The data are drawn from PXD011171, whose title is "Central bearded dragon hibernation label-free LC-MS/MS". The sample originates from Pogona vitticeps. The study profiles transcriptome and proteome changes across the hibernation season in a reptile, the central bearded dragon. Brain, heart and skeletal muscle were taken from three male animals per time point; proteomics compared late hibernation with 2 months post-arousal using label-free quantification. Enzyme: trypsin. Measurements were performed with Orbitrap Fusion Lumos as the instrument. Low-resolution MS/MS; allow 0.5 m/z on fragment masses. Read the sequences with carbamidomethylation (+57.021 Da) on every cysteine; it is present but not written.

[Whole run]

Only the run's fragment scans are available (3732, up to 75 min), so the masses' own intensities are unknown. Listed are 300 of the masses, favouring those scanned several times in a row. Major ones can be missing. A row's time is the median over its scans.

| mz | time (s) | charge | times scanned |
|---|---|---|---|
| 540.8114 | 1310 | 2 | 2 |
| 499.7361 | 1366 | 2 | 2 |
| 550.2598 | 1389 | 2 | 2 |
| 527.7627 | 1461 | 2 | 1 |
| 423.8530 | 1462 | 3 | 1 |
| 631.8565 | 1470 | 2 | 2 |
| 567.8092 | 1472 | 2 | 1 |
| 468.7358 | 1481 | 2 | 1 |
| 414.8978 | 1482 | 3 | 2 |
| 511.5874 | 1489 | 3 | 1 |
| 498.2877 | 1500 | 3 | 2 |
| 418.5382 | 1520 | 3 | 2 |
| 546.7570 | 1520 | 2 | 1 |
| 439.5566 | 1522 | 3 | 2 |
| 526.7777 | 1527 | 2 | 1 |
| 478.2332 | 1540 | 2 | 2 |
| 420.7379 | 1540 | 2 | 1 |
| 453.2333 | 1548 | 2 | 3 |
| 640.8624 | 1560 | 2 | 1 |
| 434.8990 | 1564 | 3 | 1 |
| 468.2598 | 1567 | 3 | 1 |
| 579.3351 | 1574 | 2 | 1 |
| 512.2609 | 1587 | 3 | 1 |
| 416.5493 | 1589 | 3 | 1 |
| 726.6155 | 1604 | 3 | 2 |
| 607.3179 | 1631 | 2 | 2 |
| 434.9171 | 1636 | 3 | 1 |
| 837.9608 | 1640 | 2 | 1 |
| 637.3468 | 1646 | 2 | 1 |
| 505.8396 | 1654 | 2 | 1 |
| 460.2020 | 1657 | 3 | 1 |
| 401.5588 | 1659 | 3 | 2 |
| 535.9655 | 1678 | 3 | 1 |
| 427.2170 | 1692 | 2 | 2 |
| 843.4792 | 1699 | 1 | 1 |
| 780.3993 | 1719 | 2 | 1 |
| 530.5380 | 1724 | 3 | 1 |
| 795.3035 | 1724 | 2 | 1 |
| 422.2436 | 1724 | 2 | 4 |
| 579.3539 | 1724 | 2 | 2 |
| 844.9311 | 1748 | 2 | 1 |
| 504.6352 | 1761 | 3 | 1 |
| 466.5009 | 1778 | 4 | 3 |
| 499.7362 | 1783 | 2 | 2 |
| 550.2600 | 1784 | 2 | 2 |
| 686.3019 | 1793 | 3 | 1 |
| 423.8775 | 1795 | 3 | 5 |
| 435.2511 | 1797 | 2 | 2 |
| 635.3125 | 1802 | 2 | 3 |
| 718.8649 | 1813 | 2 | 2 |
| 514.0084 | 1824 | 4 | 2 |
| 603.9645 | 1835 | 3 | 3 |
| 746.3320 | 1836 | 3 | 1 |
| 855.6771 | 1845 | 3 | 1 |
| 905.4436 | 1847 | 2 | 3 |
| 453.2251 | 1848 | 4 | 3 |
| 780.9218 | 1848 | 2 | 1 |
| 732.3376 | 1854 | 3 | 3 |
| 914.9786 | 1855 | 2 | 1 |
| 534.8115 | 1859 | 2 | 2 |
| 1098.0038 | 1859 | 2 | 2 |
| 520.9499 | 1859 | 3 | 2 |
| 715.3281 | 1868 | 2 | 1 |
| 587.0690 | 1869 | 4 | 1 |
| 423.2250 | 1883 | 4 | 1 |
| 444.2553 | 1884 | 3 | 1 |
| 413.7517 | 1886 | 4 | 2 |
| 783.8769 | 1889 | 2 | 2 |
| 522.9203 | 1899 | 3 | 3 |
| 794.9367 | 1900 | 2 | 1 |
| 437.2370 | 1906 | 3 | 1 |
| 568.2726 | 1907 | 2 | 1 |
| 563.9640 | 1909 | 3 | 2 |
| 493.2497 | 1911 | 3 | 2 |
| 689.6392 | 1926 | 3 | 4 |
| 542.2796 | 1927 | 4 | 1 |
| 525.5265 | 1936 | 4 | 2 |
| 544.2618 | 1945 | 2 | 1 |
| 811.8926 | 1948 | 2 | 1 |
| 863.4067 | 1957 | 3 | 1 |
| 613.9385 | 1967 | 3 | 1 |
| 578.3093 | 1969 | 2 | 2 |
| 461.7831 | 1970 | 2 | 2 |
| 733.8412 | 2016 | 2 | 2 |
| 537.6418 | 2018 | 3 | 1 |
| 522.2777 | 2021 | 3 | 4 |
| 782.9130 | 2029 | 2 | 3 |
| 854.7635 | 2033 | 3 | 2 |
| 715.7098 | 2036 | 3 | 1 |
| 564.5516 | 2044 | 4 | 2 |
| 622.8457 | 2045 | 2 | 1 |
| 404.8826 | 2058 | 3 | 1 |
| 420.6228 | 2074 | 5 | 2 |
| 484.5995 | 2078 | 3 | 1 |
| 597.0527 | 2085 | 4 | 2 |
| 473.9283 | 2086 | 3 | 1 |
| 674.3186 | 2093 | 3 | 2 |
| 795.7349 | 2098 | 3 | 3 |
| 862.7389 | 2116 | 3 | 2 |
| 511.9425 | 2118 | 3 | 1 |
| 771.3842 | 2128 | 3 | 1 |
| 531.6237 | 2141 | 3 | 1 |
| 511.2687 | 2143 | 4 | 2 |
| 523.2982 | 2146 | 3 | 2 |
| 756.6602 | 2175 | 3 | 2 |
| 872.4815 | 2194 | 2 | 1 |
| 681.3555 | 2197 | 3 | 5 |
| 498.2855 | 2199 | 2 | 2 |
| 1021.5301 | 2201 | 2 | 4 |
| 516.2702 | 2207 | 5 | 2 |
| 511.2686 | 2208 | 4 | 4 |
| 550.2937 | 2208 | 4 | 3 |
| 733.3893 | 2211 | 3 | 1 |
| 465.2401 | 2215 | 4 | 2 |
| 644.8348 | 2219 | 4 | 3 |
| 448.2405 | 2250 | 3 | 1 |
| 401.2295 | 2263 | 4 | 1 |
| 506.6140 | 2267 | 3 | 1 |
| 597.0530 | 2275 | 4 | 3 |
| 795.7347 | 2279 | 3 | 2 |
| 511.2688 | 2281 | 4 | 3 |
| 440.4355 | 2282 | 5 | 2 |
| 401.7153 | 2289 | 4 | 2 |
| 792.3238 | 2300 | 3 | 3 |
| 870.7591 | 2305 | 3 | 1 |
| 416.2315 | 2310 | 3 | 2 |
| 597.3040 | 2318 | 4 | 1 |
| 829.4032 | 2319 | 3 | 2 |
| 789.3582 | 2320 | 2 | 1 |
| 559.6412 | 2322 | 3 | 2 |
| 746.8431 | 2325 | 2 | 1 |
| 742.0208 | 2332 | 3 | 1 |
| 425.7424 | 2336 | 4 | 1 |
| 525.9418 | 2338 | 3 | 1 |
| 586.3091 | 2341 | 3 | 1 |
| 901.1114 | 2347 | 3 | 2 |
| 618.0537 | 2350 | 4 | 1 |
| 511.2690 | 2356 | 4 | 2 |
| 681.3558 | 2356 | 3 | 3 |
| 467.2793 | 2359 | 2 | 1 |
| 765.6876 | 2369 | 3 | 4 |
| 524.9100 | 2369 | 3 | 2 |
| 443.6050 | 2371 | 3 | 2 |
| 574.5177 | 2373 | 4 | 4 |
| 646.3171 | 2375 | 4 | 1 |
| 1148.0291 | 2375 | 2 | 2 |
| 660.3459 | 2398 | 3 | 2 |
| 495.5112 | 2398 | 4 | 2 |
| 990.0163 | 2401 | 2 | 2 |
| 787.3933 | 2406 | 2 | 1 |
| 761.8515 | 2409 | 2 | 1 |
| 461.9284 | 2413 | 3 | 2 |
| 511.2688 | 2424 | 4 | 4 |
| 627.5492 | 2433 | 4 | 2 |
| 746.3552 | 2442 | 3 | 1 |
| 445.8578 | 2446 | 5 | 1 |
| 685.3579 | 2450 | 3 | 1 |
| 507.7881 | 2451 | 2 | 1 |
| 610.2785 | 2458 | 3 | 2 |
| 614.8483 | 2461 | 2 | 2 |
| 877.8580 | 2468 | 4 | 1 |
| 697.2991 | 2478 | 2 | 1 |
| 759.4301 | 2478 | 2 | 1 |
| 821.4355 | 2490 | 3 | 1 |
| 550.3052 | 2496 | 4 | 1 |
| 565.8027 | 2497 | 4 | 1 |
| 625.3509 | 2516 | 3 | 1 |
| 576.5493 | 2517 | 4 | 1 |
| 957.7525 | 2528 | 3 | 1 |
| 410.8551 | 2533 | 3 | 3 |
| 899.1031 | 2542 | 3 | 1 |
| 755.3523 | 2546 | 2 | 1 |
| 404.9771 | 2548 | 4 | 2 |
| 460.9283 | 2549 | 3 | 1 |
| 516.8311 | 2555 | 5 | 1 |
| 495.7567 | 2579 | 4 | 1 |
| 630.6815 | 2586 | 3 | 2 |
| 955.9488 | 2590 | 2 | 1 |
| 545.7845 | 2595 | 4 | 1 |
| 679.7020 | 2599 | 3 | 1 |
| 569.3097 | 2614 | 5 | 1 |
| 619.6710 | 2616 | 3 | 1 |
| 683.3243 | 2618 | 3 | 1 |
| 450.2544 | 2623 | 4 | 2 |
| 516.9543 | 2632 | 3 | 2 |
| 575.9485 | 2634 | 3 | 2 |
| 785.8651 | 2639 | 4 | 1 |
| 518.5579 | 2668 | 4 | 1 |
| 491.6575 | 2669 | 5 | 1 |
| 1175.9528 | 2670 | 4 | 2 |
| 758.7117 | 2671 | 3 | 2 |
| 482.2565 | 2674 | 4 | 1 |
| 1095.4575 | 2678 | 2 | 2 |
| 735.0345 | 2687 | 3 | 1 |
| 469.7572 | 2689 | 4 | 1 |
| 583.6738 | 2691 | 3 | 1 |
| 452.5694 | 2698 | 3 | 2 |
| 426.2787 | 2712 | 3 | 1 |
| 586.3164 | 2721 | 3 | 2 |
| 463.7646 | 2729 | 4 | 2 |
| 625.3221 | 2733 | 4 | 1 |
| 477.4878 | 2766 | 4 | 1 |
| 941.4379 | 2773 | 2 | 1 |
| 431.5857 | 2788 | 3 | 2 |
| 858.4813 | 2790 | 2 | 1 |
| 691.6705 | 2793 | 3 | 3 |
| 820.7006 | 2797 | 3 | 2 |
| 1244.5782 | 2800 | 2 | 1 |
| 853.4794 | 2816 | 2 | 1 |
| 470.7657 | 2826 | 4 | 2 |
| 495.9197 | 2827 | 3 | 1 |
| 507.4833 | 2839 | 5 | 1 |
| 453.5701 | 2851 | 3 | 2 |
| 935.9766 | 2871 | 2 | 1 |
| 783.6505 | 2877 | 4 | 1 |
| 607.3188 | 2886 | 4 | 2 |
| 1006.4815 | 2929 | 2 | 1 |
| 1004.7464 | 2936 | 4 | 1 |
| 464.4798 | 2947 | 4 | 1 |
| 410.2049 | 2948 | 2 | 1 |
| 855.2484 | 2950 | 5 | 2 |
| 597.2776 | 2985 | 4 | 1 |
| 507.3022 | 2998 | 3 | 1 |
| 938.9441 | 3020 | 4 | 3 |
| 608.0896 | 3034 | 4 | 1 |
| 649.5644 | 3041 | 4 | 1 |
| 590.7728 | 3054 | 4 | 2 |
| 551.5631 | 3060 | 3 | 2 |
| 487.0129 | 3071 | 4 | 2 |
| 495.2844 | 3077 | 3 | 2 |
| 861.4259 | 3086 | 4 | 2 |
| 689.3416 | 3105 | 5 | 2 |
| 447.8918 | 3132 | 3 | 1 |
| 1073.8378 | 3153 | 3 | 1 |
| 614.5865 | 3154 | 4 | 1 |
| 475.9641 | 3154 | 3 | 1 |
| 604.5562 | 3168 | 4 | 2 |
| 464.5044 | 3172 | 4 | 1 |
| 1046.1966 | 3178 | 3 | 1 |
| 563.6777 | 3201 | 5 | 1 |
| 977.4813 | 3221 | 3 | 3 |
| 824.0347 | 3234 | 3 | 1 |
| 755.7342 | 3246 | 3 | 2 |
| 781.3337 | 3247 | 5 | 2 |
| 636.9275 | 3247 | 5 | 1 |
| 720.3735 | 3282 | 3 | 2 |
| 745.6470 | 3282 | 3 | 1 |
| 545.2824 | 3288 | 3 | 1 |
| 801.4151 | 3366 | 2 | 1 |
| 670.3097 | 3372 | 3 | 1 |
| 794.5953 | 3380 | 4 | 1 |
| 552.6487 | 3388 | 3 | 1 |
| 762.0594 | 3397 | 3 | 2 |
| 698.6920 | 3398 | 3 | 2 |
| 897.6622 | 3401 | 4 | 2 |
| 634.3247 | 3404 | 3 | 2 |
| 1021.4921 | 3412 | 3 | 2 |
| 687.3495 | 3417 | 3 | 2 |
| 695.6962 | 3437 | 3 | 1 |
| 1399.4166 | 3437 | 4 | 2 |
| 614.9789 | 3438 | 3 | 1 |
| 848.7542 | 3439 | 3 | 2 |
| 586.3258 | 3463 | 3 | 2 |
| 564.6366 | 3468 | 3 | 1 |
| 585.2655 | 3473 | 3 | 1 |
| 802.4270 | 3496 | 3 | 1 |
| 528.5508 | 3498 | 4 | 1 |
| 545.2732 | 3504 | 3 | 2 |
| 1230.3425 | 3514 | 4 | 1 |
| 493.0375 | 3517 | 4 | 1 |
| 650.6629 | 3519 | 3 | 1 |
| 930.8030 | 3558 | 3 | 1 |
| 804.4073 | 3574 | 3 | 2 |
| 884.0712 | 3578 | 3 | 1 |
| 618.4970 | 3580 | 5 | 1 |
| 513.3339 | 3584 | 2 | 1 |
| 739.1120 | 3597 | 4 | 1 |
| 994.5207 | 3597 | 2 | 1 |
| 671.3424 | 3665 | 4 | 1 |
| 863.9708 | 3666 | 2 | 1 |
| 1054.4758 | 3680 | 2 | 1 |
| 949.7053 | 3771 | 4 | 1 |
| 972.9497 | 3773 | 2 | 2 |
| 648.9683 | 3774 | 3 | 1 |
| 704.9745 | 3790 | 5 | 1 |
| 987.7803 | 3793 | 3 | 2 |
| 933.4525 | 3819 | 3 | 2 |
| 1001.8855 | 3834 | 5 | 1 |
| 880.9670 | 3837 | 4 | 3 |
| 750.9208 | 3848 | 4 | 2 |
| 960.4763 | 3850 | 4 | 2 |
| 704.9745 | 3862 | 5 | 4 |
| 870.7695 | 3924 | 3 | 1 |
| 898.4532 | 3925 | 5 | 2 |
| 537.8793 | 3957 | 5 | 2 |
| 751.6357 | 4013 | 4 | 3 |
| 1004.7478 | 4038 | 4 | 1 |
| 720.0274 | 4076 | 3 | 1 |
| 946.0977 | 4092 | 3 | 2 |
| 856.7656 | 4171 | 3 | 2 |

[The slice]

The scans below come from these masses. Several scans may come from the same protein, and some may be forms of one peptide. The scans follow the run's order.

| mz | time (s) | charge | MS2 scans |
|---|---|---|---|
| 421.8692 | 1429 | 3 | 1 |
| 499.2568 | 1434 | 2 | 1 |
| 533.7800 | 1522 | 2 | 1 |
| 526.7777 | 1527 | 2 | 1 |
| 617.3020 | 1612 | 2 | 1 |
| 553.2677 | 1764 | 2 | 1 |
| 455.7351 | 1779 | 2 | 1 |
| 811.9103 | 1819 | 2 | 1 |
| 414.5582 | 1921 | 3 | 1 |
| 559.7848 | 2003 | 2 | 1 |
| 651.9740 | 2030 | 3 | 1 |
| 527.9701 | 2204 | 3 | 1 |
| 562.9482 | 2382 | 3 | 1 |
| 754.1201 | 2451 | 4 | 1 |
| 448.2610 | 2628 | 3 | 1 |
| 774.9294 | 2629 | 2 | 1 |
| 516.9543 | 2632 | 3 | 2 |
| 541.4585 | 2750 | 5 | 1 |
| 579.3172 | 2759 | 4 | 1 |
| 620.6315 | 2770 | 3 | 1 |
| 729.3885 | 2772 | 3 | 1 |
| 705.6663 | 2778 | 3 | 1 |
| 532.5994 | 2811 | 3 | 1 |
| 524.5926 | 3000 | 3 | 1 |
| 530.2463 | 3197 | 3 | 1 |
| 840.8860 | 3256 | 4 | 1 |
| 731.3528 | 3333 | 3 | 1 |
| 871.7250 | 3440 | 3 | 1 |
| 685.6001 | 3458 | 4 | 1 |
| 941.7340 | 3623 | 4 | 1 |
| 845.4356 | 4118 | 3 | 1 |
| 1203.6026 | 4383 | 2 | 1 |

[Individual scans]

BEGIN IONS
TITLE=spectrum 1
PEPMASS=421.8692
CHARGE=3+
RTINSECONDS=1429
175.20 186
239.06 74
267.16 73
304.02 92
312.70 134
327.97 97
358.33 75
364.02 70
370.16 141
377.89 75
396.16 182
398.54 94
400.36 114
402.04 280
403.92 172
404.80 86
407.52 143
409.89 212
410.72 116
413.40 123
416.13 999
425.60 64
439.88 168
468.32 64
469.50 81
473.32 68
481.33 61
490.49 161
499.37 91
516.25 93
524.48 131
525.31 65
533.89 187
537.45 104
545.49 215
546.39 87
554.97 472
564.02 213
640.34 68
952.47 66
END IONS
Peak annotations:
- 175.20: y1
- 468.32: y3
- 312.70: y4 2+
- 370.16: y5 2+
- 499.37: y7 2+
- 564.02: y8 2+
- 267.16: b2
- 396.16: b3
- 640.34: b5
- 398.54: b6 2+
- 545.49: b8 2+
- 364.02: b8 3+
- 490.49: y7-H2O 2+
- 554.97: y8-H2O 2+
- 239.06: a2
- 416.13: prec-H2O 3+
Ranked matches:
1. HEEEDRHRR (0.99)

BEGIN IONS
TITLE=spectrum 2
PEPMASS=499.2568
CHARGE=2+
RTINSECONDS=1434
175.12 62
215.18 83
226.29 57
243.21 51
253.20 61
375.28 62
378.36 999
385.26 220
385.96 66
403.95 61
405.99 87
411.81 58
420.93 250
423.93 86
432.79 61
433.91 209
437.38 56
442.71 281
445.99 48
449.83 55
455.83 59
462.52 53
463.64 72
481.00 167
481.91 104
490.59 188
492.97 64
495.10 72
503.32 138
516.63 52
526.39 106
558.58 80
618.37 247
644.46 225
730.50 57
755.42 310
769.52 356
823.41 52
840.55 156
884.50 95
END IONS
Peak annotations:
- 175.12: y1
- 375.28: y3
- 503.32: y4
- 618.37: y5
- 755.42: y6
- 378.36: y6 2+
- 884.50: y7
- 442.71: y7 2+
- 243.21: b2
- 823.41: b7
- 433.91: y7-H2O 2+
- 215.18: a2
- 490.59: prec-H2O 2+
Ranked matches:
1. IEHDKAER (0.95)

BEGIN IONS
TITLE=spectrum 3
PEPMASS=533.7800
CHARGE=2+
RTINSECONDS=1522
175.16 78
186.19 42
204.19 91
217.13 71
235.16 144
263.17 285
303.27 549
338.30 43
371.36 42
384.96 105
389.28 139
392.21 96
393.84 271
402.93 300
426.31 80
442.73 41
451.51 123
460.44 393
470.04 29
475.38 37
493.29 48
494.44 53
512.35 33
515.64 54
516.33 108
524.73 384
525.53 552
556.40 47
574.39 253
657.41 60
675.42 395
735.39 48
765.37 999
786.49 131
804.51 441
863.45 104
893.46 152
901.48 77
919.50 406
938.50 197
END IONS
Peak annotations:
- 204.19: y2
- 389.28: y4
- 574.39: y6
- 675.42: y7
- 338.30: y7 2+
- 804.51: y8
- 402.93: y8 2+
- 919.50: y9
- 460.44: y9 2+
- 263.17: b2
- 392.21: b3
- 493.29: b4
- 735.39: b7
- 863.45: b8
- 186.19: y2-H2O
- 371.36: y4-H2O
- 556.40: y6-H2O
- 657.41: y7-H2O
- 786.49: y8-H2O
- 393.84: y8-H2O 2+
- 901.48: y9-H2O
- 451.51: y9-H2O 2+
- 235.16: a2
- 524.73: prec-H2O 2+
Ranked matches:
1. FDETGKGKGK (0.99)

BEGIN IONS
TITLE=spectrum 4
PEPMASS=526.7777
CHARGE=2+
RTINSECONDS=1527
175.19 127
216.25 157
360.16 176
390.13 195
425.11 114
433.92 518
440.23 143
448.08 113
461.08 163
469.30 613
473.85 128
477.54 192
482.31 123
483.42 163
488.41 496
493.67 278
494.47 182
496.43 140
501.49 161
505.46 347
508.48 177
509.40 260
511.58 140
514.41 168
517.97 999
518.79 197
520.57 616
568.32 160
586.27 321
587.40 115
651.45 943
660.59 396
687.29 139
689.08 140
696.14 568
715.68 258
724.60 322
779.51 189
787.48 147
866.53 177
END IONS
Peak annotations:
- 175.19: y1
- 360.16: y3
- 488.41: y4
- 651.45: y5
- 779.51: y6
- 866.53: y7
- 433.92: y7 2+
- 469.30: y8 2+
- 517.97: prec-H2O 2+
Ranked matches:
1. DASKYKANR (0.99)

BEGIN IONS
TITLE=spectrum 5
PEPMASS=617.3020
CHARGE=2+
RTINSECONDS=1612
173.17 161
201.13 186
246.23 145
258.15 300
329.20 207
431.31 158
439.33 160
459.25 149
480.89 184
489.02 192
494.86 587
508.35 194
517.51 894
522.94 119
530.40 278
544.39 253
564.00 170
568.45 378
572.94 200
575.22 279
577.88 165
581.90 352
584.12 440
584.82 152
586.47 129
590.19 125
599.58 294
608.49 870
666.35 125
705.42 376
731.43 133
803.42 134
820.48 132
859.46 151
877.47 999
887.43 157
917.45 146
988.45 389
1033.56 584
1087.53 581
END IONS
Peak annotations:
- 246.23: y2
- 431.31: y4
- 568.45: y5
- 705.42: y6
- 820.48: y7
- 877.47: y8
- 439.33: y8 2+
- 489.02: y9 2+
- 1033.56: y10
- 517.51: y10 2+
- 581.90: y11 2+
- 201.13: b2
- 258.15: b3
- 666.35: b7
- 803.42: b8
- 917.45: b9
- 459.25: b9 2+
- 988.45: b10
- 494.86: b10 2+
- 1087.53: b11
- 544.39: b11 2+
- 859.46: y8-H2O
- 508.35: y10-H2O 2+
- 572.94: y11-H2O 2+
- 173.17: a2
- 329.20: a4
- 608.49: prec-H2O 2+
Ranked matches:
1. AEGVGDHHNAVK (0.99)

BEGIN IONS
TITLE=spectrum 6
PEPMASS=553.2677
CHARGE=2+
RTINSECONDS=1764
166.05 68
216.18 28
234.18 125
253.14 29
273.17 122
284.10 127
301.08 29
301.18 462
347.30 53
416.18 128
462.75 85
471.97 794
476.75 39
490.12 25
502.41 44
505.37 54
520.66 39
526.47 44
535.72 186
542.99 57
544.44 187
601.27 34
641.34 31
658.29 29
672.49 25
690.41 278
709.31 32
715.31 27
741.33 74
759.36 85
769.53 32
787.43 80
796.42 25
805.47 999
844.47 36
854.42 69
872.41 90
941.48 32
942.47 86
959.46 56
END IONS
Peak annotations: -
Ranked matches: no confident match

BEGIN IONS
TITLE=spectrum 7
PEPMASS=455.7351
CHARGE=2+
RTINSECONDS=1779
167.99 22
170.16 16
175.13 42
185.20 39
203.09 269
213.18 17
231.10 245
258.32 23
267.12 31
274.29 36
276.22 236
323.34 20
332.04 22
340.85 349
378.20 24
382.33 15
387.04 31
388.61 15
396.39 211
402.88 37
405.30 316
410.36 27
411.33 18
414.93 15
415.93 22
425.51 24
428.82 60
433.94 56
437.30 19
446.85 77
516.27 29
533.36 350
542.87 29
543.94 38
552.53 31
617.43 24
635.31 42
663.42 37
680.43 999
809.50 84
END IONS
Peak annotations: -
Ranked matches: no confident match

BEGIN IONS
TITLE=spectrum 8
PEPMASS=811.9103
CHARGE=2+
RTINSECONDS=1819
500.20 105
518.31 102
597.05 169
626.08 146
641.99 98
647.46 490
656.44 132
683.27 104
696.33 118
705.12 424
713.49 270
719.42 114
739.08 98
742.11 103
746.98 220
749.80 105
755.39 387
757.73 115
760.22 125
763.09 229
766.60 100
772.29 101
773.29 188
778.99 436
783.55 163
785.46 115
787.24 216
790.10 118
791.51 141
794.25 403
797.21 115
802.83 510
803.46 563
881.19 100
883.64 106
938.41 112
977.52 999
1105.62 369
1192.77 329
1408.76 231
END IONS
Peak annotations:
- 656.44: y5
- 713.49: y6
- 977.52: y8
- 1105.62: y9
- 1192.77: y10
- 597.05: y10 2+
- 647.46: y11 2+
- 1408.76: y12
- 705.12: y12 2+
- 755.39: y13 2+
- 518.31: b5
- 791.51: b7-H2O
- 802.83: prec-H2O 2+
Ranked matches:
1. LTDTSKYTGSHKER (0.99)

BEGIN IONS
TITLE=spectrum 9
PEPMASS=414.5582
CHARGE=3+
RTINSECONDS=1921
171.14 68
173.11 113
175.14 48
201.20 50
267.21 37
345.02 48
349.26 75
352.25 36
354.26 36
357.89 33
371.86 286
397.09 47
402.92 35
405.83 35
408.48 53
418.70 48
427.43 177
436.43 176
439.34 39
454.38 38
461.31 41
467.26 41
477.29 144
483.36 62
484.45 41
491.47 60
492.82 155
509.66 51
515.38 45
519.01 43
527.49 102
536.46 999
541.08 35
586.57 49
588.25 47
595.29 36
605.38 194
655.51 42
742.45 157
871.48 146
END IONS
Peak annotations:
- 175.14: y1
- 349.26: y3
- 477.29: y4
- 605.38: y5
- 742.45: y6
- 371.86: y6 2+
- 871.48: y7
- 436.43: y7 2+
- 492.82: y8 2+
- 536.46: y9 2+
- 171.14: b2
- 427.43: y7-H2O 2+
- 527.49: y9-H2O 2+
Ranked matches:
1. GLSLEHQKSSR (0.99)

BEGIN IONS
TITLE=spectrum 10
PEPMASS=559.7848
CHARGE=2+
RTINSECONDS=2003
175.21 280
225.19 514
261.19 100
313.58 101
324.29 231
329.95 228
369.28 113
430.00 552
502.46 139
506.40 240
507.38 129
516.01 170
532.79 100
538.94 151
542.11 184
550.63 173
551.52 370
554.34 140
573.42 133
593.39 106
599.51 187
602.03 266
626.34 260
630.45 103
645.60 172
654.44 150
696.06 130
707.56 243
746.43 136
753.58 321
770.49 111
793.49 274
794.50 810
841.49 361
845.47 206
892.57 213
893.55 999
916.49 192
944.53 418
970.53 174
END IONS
Peak annotations:
- 175.21: y1
- 502.46: y4
- 329.95: y5 2+
- 430.00: y7 2+
- 261.19: b2
- 746.43: b6
- 845.47: b7
- 944.53: b8
- 770.49: y6-NH3
- 970.53: y8-NH3
Ranked matches:
1. MEAEREVVR (0.99)

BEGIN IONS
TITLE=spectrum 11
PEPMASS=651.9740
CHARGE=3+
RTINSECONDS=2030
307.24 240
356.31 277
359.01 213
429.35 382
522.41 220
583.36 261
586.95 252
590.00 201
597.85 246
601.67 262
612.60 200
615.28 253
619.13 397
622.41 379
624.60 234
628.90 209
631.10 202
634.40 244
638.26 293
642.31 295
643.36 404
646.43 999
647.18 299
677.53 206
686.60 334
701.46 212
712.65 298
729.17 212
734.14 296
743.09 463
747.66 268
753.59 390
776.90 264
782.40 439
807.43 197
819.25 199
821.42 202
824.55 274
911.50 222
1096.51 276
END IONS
Peak annotations:
- 307.24: y2
- 583.36: y4
- 782.40: y6
- 911.50: y7
- 1096.51: y9
- 615.28: b5
- 729.17: b6
- 522.41: b9 2+
- 586.95: b10 2+
- 622.41: b11 2+
- 686.60: b12 2+
- 743.09: b13 2+
- 824.55: b14 2+
- 677.53: b12-H2O 2+
- 734.14: b13-H2O 2+ or y12 2+
Ranked matches:
1. RSENKNEGQEAQLYCK (0.99)

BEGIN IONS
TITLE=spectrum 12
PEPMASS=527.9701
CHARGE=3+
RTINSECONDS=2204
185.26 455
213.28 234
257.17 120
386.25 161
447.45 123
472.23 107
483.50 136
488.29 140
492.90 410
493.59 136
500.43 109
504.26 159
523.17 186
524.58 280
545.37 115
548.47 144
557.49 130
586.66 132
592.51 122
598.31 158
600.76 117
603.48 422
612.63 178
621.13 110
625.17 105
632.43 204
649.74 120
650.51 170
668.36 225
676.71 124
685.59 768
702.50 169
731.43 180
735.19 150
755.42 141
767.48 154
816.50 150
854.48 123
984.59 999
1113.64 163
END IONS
Peak annotations:
- 447.45: y4
- 603.48: y6
- 702.50: y7
- 816.50: y8
- 984.59: y10
- 492.90: y10 2+
- 1113.64: y11
- 557.49: y11 2+
- 649.74: y13 2+
- 685.59: y14 2+
- 735.19: y15 2+
- 213.28: b2
- 598.31: b6
- 548.47: y11-H2O 2+
- 185.26: a2
Ranked matches:
1. LVAGQEPANVGVTKAK (0.99)

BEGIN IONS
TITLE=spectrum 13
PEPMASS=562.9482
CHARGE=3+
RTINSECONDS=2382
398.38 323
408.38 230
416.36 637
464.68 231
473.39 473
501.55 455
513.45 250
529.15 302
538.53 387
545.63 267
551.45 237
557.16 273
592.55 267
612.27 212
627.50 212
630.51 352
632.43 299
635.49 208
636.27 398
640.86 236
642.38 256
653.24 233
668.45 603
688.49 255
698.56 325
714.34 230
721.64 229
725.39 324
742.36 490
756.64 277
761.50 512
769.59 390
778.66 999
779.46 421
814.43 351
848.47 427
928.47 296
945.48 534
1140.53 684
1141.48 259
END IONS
Peak annotations:
- 632.43: y5
- 761.50: y6
- 848.47: y7
- 945.48: y8
- 473.39: y8 2+
- 636.27: y11 2+
- 416.36: b4
- 513.45: b5
- 742.36: b7
- 721.64: b13 2+
- 778.66: b14 2+
- 928.47: y8-NH3
- 627.50: y11-H2O 2+
- 769.59: b14-H2O 2+
- 557.16: prec-H2O 3+
Ranked matches:
1. SSKLPDNPSERETNI (0.99)

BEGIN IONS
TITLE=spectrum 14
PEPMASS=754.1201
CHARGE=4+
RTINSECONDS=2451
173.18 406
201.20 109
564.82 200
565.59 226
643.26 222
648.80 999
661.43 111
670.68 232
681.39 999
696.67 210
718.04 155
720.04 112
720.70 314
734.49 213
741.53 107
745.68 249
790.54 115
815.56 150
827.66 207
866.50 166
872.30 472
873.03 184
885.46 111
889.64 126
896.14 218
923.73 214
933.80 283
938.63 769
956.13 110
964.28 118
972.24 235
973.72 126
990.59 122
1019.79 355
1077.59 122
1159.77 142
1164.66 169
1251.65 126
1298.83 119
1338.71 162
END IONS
Peak annotations:
- 661.43: y6
- 790.54: y7
- 889.64: y8
- 990.59: y9
- 1077.59: y10
- 1164.66: y11
- 1251.65: y12
- 1338.71: y13
- 734.49: y14 2+
- 827.66: y16 2+
- 1159.77: y23 2+
- 872.30: y26 3+
- 896.14: y27 3+
- 938.63: y29 3+
- 201.20: b2
- 1298.83: y26-H2O 2+
- 873.03: b19-H2O 2+
- 173.18: a2
Ranked matches:
1. SIGAAPAKSQSASGFGEESSSSTVETKVDAK (0.99)

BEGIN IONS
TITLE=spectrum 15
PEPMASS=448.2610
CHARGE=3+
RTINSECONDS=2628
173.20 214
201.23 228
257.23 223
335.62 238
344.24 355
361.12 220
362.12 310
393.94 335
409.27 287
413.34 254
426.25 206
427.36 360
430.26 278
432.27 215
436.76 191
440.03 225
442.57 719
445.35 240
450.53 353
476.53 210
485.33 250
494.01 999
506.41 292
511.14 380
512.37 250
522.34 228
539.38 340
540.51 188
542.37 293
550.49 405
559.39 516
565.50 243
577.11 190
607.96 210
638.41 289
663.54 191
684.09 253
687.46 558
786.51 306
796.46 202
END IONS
Peak annotations:
- 445.35: y4
- 559.39: y5
- 687.46: y6
- 344.24: y6 2+
- 786.51: y7
- 393.94: y7 2+
- 450.53: y8 2+
- 494.01: y9 2+
- 550.49: y10 2+
- 607.96: y11 2+
- 257.23: y2-H2O
- 427.36: y4-H2O
- 542.37: y5-NH3
- 426.25: b4-H2O
- 539.38: b5-H2O
- 638.41: b6-H2O
- 476.53: b9-H2O 2+
- 442.57: prec-H2O 3+
Ranked matches:
1. QDLSLVKNAVQK (0.99)

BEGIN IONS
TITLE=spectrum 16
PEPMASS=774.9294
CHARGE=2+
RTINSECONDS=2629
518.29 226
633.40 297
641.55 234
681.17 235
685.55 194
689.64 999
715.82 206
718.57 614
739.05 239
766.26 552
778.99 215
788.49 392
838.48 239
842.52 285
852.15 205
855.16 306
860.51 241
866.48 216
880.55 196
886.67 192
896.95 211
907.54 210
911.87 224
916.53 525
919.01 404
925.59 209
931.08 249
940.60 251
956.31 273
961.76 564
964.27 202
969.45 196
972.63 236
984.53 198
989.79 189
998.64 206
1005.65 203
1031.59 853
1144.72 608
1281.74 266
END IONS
Peak annotations:
- 788.49: y8
- 916.53: y9
- 1031.59: y10
- 1144.72: y11
- 1281.74: y12
- 641.55: y12 2+
- 718.57: y14 2+
- 518.29: b5
- 633.40: b6
- 860.51: b8
- 842.52: b8-H2O
- 689.64: y7 or y13 2+
- 766.26: prec-H2O 2+
Ranked matches:
1. LGPHLDKVGGEALSR (0.99)

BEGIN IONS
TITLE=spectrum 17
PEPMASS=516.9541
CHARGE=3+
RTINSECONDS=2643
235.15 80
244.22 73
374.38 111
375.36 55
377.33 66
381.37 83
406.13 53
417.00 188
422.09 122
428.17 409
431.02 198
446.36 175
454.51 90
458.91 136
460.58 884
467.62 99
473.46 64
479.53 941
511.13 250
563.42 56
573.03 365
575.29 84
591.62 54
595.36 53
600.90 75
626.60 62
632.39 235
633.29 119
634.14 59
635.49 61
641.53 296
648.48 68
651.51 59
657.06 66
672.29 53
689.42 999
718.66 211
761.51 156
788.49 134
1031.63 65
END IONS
Same neutral mass as scan 16, at another charge and at about the same time. The peaks in common include scan 16's y8, y10, y12 2+ and y14 2+.
Peak annotations:
- 446.36: y4
- 575.29: y5
- 632.39: y6
- 689.42: y7
- 788.49: y8
- 458.91: y9 2+
- 1031.63: y10
- 573.03: y11 2+
- 641.53: y12 2+
- 428.17: y12 3+
- 460.58: y13 3+
- 718.66: y14 2+
- 479.53: y14 3+
- 761.51: b7
- 381.37: b7 2+
- 431.02: b8 2+
- 244.22: y2-H2O
- 672.29: y7-NH3
- 635.49: b13-H2O 2+
- 377.33: a4
- 422.09: b8-H2O 2+ or y12-H2O 3+
- 511.13: prec-H2O 3+
Ranked matches:
1. LGPHLDKVGGEALSR (0.99)

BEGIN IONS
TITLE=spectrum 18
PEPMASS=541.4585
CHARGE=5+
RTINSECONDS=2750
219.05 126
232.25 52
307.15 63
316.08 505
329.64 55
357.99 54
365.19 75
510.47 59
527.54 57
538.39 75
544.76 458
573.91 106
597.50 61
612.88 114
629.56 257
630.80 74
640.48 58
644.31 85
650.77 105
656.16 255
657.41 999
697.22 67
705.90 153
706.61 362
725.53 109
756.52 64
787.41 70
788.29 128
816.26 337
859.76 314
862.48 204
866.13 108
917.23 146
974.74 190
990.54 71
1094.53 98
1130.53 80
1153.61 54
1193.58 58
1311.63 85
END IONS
Peak annotations:
- 597.50: y5
- 725.53: y7
- 862.48: y8
- 990.54: y9
- 1153.61: y10
- 612.88: y11 2+
- 1311.63: y12
- 656.16: y12 2+
- 705.90: y13 2+
- 787.41: y14 2+
- 816.26: y15 2+
- 544.76: y15 3+
- 859.76: y16 2+
- 917.23: y17 2+
- 974.74: y18 2+
- 657.41: b6
- 756.52: b7
- 1130.53: b11
- 640.48: b6-NH3
- 644.31: y18-H2O 3+ or y18-NH3 3+
Ranked matches:
1. SGRENIVDDSGYVSAYKHAGTYDAK (0.99)

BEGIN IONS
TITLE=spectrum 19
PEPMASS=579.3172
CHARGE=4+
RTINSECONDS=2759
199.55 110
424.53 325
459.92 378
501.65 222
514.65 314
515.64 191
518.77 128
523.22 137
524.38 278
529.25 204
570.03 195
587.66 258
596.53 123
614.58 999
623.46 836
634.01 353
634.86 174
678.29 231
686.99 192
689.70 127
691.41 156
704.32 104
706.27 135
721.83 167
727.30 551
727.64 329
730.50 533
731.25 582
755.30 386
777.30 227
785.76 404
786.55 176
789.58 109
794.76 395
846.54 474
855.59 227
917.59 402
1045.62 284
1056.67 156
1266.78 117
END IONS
Peak annotations:
- 789.58: y7
- 846.54: y8
- 917.59: y9
- 1045.62: y10
- 587.66: y11 2+
- 686.99: y13 2+
- 730.50: y14 2+
- 794.76: y15 2+
- 614.58: b6
- 727.30: b7
- 855.59: b8
- 596.53: b6-H2O
- 678.29: y13-H2O 2+ or y13-NH3 2+
Ranked matches:
1. KTAAELLQSQAQQAGGSQTLKR (0.90)

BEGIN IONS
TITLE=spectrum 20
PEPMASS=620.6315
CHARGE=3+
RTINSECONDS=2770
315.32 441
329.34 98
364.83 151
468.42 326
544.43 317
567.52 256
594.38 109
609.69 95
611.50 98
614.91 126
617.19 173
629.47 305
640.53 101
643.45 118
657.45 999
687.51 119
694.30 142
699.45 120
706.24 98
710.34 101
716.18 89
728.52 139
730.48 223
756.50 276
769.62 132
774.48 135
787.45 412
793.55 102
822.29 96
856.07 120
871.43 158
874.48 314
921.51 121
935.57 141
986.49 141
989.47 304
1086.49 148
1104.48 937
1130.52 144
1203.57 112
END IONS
Compared with scan 18, the neutral mass is about 843.38 Da lighter. The peaks in common include scan 18's b6, b7 and b11. Moved by the same mass: scan 18's y12 to 468.42 (y4 here).
Peak annotations:
- 468.42: y4
- 567.52: y5
- 730.48: y6
- 787.45: y7
- 874.48: y8
- 989.47: y9
- 1104.48: y10
- 1203.57: y11
- 716.18: y13 2+
- 544.43: b5
- 657.45: b6
- 329.34: b6 2+
- 756.50: b7
- 871.43: b8
- 986.49: b9
- 1130.52: b11
- 728.52: a7
- 614.91: prec-H2O 3+
Ranked matches:
1. SGRENIVDDSGYVSAYK (0.99)

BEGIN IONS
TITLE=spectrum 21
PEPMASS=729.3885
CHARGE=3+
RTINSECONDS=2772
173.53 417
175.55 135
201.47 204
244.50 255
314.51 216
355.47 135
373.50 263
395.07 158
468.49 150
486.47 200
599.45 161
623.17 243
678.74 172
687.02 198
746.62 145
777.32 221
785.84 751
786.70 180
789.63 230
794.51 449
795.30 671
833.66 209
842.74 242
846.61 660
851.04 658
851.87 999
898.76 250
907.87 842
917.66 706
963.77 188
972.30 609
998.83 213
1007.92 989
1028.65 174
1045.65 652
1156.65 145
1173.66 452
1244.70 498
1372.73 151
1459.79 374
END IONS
Relative to scan 19, this peptide measures about 128.10 Da lighter. Shared peaks include scan 19's y7, y8, y9, y10, y13 2+ and y15 2+. Moved by the same mass: that scan's b6 to 486.47 (b5 here), b7 to 599.45 (b6 here).
Peak annotations:
- 789.63: y7
- 846.61: y8
- 917.66: y9
- 1045.65: y10
- 1173.66: y11
- 1244.70: y12
- 623.17: y12 2+
- 1372.73: y13
- 687.02: y13 2+
- 1459.79: y14
- 794.51: y15 2+
- 851.04: y16 2+
- 907.87: y17 2+
- 972.30: y18 2+
- 1007.92: y19 2+
- 373.50: b4
- 486.47: b5
- 599.45: b6
- 1028.65: y10-NH3
- 1156.65: y11-NH3
- 898.76: y17-H2O 2+
- 998.83: y19-H2O 2+
- 468.49: b5-H2O
Ranked matches:
1. TAAELLQSQAQQAGGSQTLKR (0.99)

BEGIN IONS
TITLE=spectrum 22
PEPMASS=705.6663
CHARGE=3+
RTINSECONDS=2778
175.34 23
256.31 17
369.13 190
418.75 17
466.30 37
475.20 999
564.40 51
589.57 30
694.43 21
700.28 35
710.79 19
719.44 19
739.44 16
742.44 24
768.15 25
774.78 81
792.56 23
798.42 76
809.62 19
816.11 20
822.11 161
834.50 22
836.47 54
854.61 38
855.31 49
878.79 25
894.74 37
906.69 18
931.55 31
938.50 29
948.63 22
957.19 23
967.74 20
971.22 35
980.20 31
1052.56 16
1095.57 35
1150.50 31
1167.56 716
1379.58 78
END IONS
Peak annotations:
- 175.34: y1
- 369.13: y5 2+
- 948.63: y7
- 475.20: y7 2+
- 589.57: y9 2+
- 938.50: b7
- 1052.56: b8
- 1167.56: b9
- 1379.58: b11
- 971.22: b15 2+
- 834.50: y6-NH3
- 931.55: y7-NH3
- 836.47: y13-H2O 2+
- 1150.50: b9-NH3
Ranked matches:
1. YFDRINENDPDYIRER (0.99)

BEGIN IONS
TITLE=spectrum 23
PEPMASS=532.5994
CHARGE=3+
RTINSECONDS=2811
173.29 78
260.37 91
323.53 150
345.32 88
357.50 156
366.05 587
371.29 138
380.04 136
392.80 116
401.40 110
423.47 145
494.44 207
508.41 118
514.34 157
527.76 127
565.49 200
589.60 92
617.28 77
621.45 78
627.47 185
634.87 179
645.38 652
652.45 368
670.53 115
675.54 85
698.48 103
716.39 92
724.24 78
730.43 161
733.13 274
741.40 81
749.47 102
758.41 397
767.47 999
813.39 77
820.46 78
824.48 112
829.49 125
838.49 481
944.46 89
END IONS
Peak annotations:
- 260.37: y2
- 423.47: y3
- 494.44: y4
- 565.49: y5
- 652.45: y6
- 767.47: y7
- 838.49: y8
- 733.13: y13 2+
- 645.38: b5
- 323.53: b5 2+
- 758.41: b6
- 380.04: b6 2+
- 829.49: b7
- 944.46: b8
- 749.47: y7-H2O
- 820.46: y8-H2O
- 514.34: b4-NH3
- 741.40: b6-NH3
- 716.39: b13-H2O 2+
- 617.28: a5
- 730.43: a6
Ranked matches:
1. MNRENLADSAAYLK (0.99)

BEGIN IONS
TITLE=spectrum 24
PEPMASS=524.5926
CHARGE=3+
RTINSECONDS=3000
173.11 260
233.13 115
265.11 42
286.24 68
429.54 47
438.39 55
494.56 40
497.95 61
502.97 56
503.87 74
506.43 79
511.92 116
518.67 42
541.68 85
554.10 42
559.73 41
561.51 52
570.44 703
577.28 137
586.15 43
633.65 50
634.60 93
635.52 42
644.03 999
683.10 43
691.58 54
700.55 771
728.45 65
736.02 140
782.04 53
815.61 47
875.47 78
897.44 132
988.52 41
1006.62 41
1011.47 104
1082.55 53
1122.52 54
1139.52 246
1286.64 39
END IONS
Peak annotations:
- 265.11: y2
- 897.44: y7
- 1011.47: y8
- 506.43: y8 2+
- 1082.55: y9
- 541.68: y9 2+
- 1139.52: y10
- 570.44: y10 2+
- 1286.64: y11
- 644.03: y11 2+
- 700.55: y12 2+
- 736.02: y13 2+
- 173.11: b2
- 286.24: b3
- 1122.52: y10-NH3
- 518.67: prec-H2O 3+
Ranked matches:
1. TALFGANSNRKFMD (0.99)

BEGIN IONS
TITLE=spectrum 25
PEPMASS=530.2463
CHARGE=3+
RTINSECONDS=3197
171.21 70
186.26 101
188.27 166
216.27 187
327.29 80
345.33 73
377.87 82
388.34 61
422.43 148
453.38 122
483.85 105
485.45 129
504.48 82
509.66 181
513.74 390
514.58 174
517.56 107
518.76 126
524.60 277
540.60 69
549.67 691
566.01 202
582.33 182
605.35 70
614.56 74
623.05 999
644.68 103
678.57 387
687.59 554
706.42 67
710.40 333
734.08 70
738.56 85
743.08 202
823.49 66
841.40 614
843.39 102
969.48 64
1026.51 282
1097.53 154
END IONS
Peak annotations:
- 453.38: y3
- 582.33: y4
- 710.40: y5
- 841.40: y6
- 969.48: y7
- 485.45: y7 2+
- 1026.51: y8
- 513.74: y8 2+
- 1097.53: y9
- 549.67: y9 2+
- 623.05: y10 2+
- 687.59: y11 2+
- 216.27: b2
- 345.33: b3
- 504.48: b9 2+
- 823.49: y6-H2O
- 678.57: y11-H2O 2+
- 327.29: b3-H2O
- 524.60: prec-H2O 3+
Ranked matches:
1. NTEFAGKMQEFMR (0.99)

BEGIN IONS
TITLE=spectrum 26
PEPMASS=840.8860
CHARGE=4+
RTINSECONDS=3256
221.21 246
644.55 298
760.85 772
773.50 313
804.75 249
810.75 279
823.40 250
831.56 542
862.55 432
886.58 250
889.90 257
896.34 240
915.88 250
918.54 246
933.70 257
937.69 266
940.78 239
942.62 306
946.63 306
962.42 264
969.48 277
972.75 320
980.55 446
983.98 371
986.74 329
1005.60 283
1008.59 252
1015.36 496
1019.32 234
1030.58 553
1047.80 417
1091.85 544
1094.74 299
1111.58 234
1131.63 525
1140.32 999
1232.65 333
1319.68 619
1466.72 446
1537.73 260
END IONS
Peak annotations:
- 644.55: y5
- 773.50: y6
- 886.58: y7
- 1030.58: y9
- 1131.63: y10
- 1232.65: y11
- 1319.68: y12
- 1466.72: y13
- 1537.73: y14
- 862.55: y15 2+
- 942.62: y16 2+
- 1094.74: y19 2+
- 915.88: y24 3+
- 1047.80: y28 3+
- 221.21: b2
- 933.70: y16-H2O 2+
- 1005.60: y18-H2O 2+
- 810.75: b15-H2O 2+ or b15-NH3 2+
Ranked matches:
1. GYVTPVKDQGQCGSCWAFSTTGSLEGQHFR (0.99)

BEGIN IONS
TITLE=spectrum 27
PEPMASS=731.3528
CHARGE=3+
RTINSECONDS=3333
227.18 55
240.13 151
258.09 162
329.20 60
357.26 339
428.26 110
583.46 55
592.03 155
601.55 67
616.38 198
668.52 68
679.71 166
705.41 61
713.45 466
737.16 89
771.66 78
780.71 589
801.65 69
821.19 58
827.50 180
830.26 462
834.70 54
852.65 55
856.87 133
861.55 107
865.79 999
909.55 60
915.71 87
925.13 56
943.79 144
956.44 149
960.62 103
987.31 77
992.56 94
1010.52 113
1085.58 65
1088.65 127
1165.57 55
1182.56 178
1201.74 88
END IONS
Peak annotations:
- 616.38: y5
- 713.45: y6
- 357.26: y6 2+
- 827.50: y7
- 956.44: y8
- 1085.58: y9
- 1182.56: y10
- 592.03: y10 2+
- 705.41: b7
- 852.65: b8
- 909.55: b9
- 1010.52: b10
- 1165.57: y10-NH3
- 329.20: b3-H2O
- 992.56: b10-H2O
Ranked matches:
1. SKMASSIFGTPEENPPSWAR (0.99)

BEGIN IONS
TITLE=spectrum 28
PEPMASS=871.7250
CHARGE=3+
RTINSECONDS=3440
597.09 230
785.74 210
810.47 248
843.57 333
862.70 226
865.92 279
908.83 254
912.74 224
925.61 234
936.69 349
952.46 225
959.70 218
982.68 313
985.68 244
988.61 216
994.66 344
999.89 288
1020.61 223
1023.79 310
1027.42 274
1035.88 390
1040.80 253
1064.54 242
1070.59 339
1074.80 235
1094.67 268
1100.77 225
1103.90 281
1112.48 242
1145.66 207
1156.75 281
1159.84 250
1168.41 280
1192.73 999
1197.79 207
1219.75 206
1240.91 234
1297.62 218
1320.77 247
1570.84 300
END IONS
Peak annotations:
- 810.47: y6
- 925.61: y7
- 982.68: y8
- 1192.73: y10
- 597.09: y10 2+
- 1320.77: y11
- 1570.84: y13
- 1023.79: y18 2+
- 1103.90: y19 2+
- 1168.41: y20 2+
- 1094.67: y19-H2O 2+
- 1112.48: b10-H2O
- 865.92: prec-H2O 3+
Ranked matches:
1. M(ox)MECGSTMVSYQPLGDKVNFFR (0.40)
2. MM(ox)ECGSTMVSYQPLGDKVNFFR (0.35)
3. MMECGSTM(ox)VSYQPLGDKVNFFR (0.20)
The site of the modification is ambiguous.

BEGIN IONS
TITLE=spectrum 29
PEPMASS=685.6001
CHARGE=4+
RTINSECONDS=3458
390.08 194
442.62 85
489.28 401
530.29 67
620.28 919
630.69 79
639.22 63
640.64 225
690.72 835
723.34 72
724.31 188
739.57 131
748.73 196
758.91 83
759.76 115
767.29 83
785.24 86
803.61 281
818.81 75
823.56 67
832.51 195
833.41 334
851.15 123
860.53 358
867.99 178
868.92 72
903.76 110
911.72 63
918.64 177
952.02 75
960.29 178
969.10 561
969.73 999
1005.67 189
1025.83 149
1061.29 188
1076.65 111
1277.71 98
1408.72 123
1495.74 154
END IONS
Peak annotations:
- 690.72: y6
- 803.61: y7
- 918.64: y8
- 1005.67: y9
- 1076.65: y10
- 785.24: y23 3+
- 1408.72: b14
- 1495.74: b15
- 748.73: b15 2+
- 832.51: b17 2+
- 867.99: b18 2+
- 911.72: b19 2+
- 969.10: b20 2+
- 1025.83: b21 2+
- 1061.29: b22 2+
- 739.57: b15-H2O 2+
- 823.56: b17-H2O 2+
- 960.29: b20-H2O 2+
Ranked matches:
1. MSPASIAAKHGEEVSPAASDLAMVLTR (0.90)

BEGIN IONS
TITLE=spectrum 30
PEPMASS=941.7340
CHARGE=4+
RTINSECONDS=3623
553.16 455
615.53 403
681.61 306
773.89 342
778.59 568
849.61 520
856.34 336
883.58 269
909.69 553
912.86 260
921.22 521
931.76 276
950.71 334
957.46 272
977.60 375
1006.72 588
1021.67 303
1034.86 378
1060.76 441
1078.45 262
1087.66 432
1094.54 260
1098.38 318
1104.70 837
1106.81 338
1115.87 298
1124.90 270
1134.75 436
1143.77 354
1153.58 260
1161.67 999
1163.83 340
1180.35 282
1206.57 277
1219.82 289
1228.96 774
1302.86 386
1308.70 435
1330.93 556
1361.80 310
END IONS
Peak annotations:
- 615.53: y6
- 778.59: y7
- 849.61: y8
- 950.71: y9
- 1104.70: y11
- 553.16: y11 2+
- 1161.67: y12
- 1308.70: y13
- 681.61: b6
- 909.69: b8
- 1006.72: b9
- 1361.80: b12
- 921.22: b16 2+
- 977.60: b17 2+
- 1078.45: b19 2+
- 1228.96: b22 2+
- 1330.93: b24 2+
- 1219.82: b22-H2O 2+
Ranked matches:
1. KVPTRVNNPELLGQYMIDSGNEFGPGTAYGNALIK (0.99)

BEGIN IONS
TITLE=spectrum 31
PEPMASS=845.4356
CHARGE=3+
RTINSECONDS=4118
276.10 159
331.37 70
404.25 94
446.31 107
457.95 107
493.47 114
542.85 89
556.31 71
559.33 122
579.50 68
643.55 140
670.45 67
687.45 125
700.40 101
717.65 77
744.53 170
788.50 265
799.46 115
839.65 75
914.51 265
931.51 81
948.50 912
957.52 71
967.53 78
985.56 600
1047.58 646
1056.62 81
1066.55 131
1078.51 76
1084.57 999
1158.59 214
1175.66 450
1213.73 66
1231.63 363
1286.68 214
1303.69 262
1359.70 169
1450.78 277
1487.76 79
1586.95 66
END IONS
Peak annotations:
- 331.37: y3
- 446.31: y4
- 559.33: y5
- 687.45: y6
- 788.50: y7
- 948.50: y8
- 1047.58: y9
- 1175.66: y10
- 1303.69: y11
- 1450.78: y12
- 556.31: b5
- 700.40: b7
- 799.46: b8
- 914.51: b9
- 457.95: b9 2+
- 985.56: b10
- 493.47: b10 2+
- 1084.57: b11
- 542.85: b11 2+
- 1231.63: b12
- 1359.70: b13
- 1487.76: b14
- 744.53: b14 2+
- 1586.95: b15
- 670.45: y6-NH3
- 931.51: y8-NH3
- 1158.59: y10-NH3
- 1286.68: y11-NH3
- 643.55: y11-H2O 2+
- 967.53: b10-H2O
- 1066.55: b11-H2O
- 1213.73: b12-H2O
- 957.52: a10
- 1056.62: a11
- 839.65: prec-H2O 3+
Ranked matches:
1. KINAEGSVDAVFQQVCTQLDALK (0.99)

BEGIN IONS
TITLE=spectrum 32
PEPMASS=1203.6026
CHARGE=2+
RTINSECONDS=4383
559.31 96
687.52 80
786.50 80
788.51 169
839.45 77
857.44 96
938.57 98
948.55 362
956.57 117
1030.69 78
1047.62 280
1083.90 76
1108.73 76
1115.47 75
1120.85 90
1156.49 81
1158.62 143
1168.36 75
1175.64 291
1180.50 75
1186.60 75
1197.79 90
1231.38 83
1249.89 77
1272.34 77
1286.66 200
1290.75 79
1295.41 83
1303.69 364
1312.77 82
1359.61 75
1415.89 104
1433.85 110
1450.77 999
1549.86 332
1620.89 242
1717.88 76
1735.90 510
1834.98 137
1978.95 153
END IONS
Against scan 31, this peptide measures about 128.09 Da lighter. The peaks in common include scan 31's y5, y6, y7, y8, y9, y10, y11 and y12. Moved by the same mass: scan 31's b9 to 786.50 (b8 here), b10 to 857.44 (b9 here), b11 to 956.57 (b10 here), b14 to 1359.61 (b13 here).
Peak annotations:
- 559.31: y5
- 687.52: y6
- 788.51: y7
- 948.55: y8
- 1047.62: y9
- 1175.64: y10
- 1303.69: y11
- 1450.77: y12
- 1549.86: y13
- 1620.89: y14
- 1735.90: y15
- 1834.98: y16
- 1978.95: y18
- 786.50: b8
- 857.44: b9
- 956.57: b10
- 1359.61: b13
- 1030.69: y9-NH3
- 1158.62: y10-NH3
- 1286.66: y11-NH3
- 1717.88: y15-H2O
- 839.45: b9-H2O
- 938.57: b10-H2O
Ranked matches:
1. INAEGSVDAVFQQVCTQLDALK (0.99)

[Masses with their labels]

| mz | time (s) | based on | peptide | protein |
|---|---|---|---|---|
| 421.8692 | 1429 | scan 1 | HEEEDRHRR | Scaffold attachment factor B1-like isoform X1 (A0A6J0TMR0) |
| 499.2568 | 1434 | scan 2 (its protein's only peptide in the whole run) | IEHDKAER | UBXN1 (rests on one peptide) |
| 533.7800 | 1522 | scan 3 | FDETGKGKGK | TPPP3 |
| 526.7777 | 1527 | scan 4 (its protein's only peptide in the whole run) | DASKYKANR | PDK3 (rests on one peptide) |
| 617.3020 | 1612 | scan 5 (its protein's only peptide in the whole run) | AEGVGDHHNAVK | CAPN11 (rests on one peptide) |
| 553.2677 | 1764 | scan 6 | no label | - |
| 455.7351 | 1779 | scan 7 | no label | - |
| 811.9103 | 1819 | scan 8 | LTDTSKYTGSHKER | TPPP3 |
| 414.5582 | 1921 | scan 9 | GLSLEHQKSSR | MTSS2 |
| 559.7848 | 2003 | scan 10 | MEAEREVVR | CPLX1 |
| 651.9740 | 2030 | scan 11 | RSENKNEGQEAQLYCK | NPTN |
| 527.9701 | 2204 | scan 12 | LVAGQEPANVGVTKAK | TPPP3 |
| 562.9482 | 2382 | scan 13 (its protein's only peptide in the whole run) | SSKLPDNPSERETNI | SLC16A7 (rests on one peptide) |
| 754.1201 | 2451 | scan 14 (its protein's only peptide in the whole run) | SIGAAPAKSQSASGFGEESSSSTVETKVDAK | CKAP5 (rests on one peptide) |
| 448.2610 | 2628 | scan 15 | QDLSLVKNAVQK | ATP6V1E1 |
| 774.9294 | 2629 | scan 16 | LGPHLDKVGGEALSR | Hemoglobin subunit alpha-D-like (A0A6J0V5V6) (or a close relative) |
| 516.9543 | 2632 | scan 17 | LGPHLDKVGGEALSR | Hemoglobin subunit alpha-D-like (A0A6J0V5V6) (or a close relative) |
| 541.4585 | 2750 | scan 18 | SGRENIVDDSGYVSAYKHAGTYDAK | TPPP3 |
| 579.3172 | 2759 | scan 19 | KTAAELLQSQAQQAGGSQTLKR | SEPTIN6 |
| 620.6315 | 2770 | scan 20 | SGRENIVDDSGYVSAYK | TPPP3 |
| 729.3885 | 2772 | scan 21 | TAAELLQSQAQQAGGSQTLKR | SEPTIN6 |
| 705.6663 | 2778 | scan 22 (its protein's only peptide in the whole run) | YFDRINENDPDYIRER | ADD3 (rests on one peptide) |
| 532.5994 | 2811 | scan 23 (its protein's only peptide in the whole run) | MNRENLADSAAYLK | RTN1 (rests on one peptide) |
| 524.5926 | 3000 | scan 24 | TALFGANSNRKFMD | ATP6V1E1 |
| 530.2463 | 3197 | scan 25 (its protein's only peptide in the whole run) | NTEFAGKMQEFMR | CALB2 (rests on one peptide) |
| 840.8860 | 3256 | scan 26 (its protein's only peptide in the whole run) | GYVTPVKDQGQCGSCWAFSTTGSLEGQHFR | CTSL (rests on one peptide) |
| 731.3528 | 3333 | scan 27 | SKMASSIFGTPEENPPSWAR | JPT1 |
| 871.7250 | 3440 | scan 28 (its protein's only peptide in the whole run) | M(ox)MECGSTMVSYQPLGDKVNFFR (site uncertain) | GAD2 (rests on one peptide) |
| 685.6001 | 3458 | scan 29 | MSPASIAAKHGEEVSPAASDLAMVLTR | MTSS2 |
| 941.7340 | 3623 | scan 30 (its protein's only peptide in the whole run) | KVPTRVNNPELLGQYMIDSGNEFGPGTAYGNALIK | SH3GLB1 (rests on one peptide) |
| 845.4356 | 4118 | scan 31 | KINAEGSVDAVFQQVCTQLDALK | AK1 |
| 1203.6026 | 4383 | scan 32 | INAEGSVDAVFQQVCTQLDALK | AK1 |

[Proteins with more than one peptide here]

- Scans 3, 8, 12, 18 and 20: 5 peptides of Tubulin polymerization-promoting protein family member 3 (TPPP3, A0ABM5ETQ8). These scans cover residues 116-131 and 139-187 of its 190 residues.
- Scans 9 and 29: 2 peptides of Protein MTSS 2 isoform X1 (MTSS2, A0ABM5ETM4). These scans cover residues 393-430 of its 713 residues.
- Scans 15 and 24: 2 peptides of V-type proton ATPase subunit E 1 (ATP6V1E1, A0A6J0TB53). These scans cover residues 139-150 and 213-226 of its 226 residues.
- Scans 19 and 21: 2 peptides of Septin (SEPTIN6, A0ABM5EW90). These scans cover residues 400-421 of its 434 residues.
- Scans 31 and 32: 2 peptides of Adenylate kinase isoenzyme 1 (AK1, A0A6J0TPN0). These scans cover residues 173-195 of its 195 residues.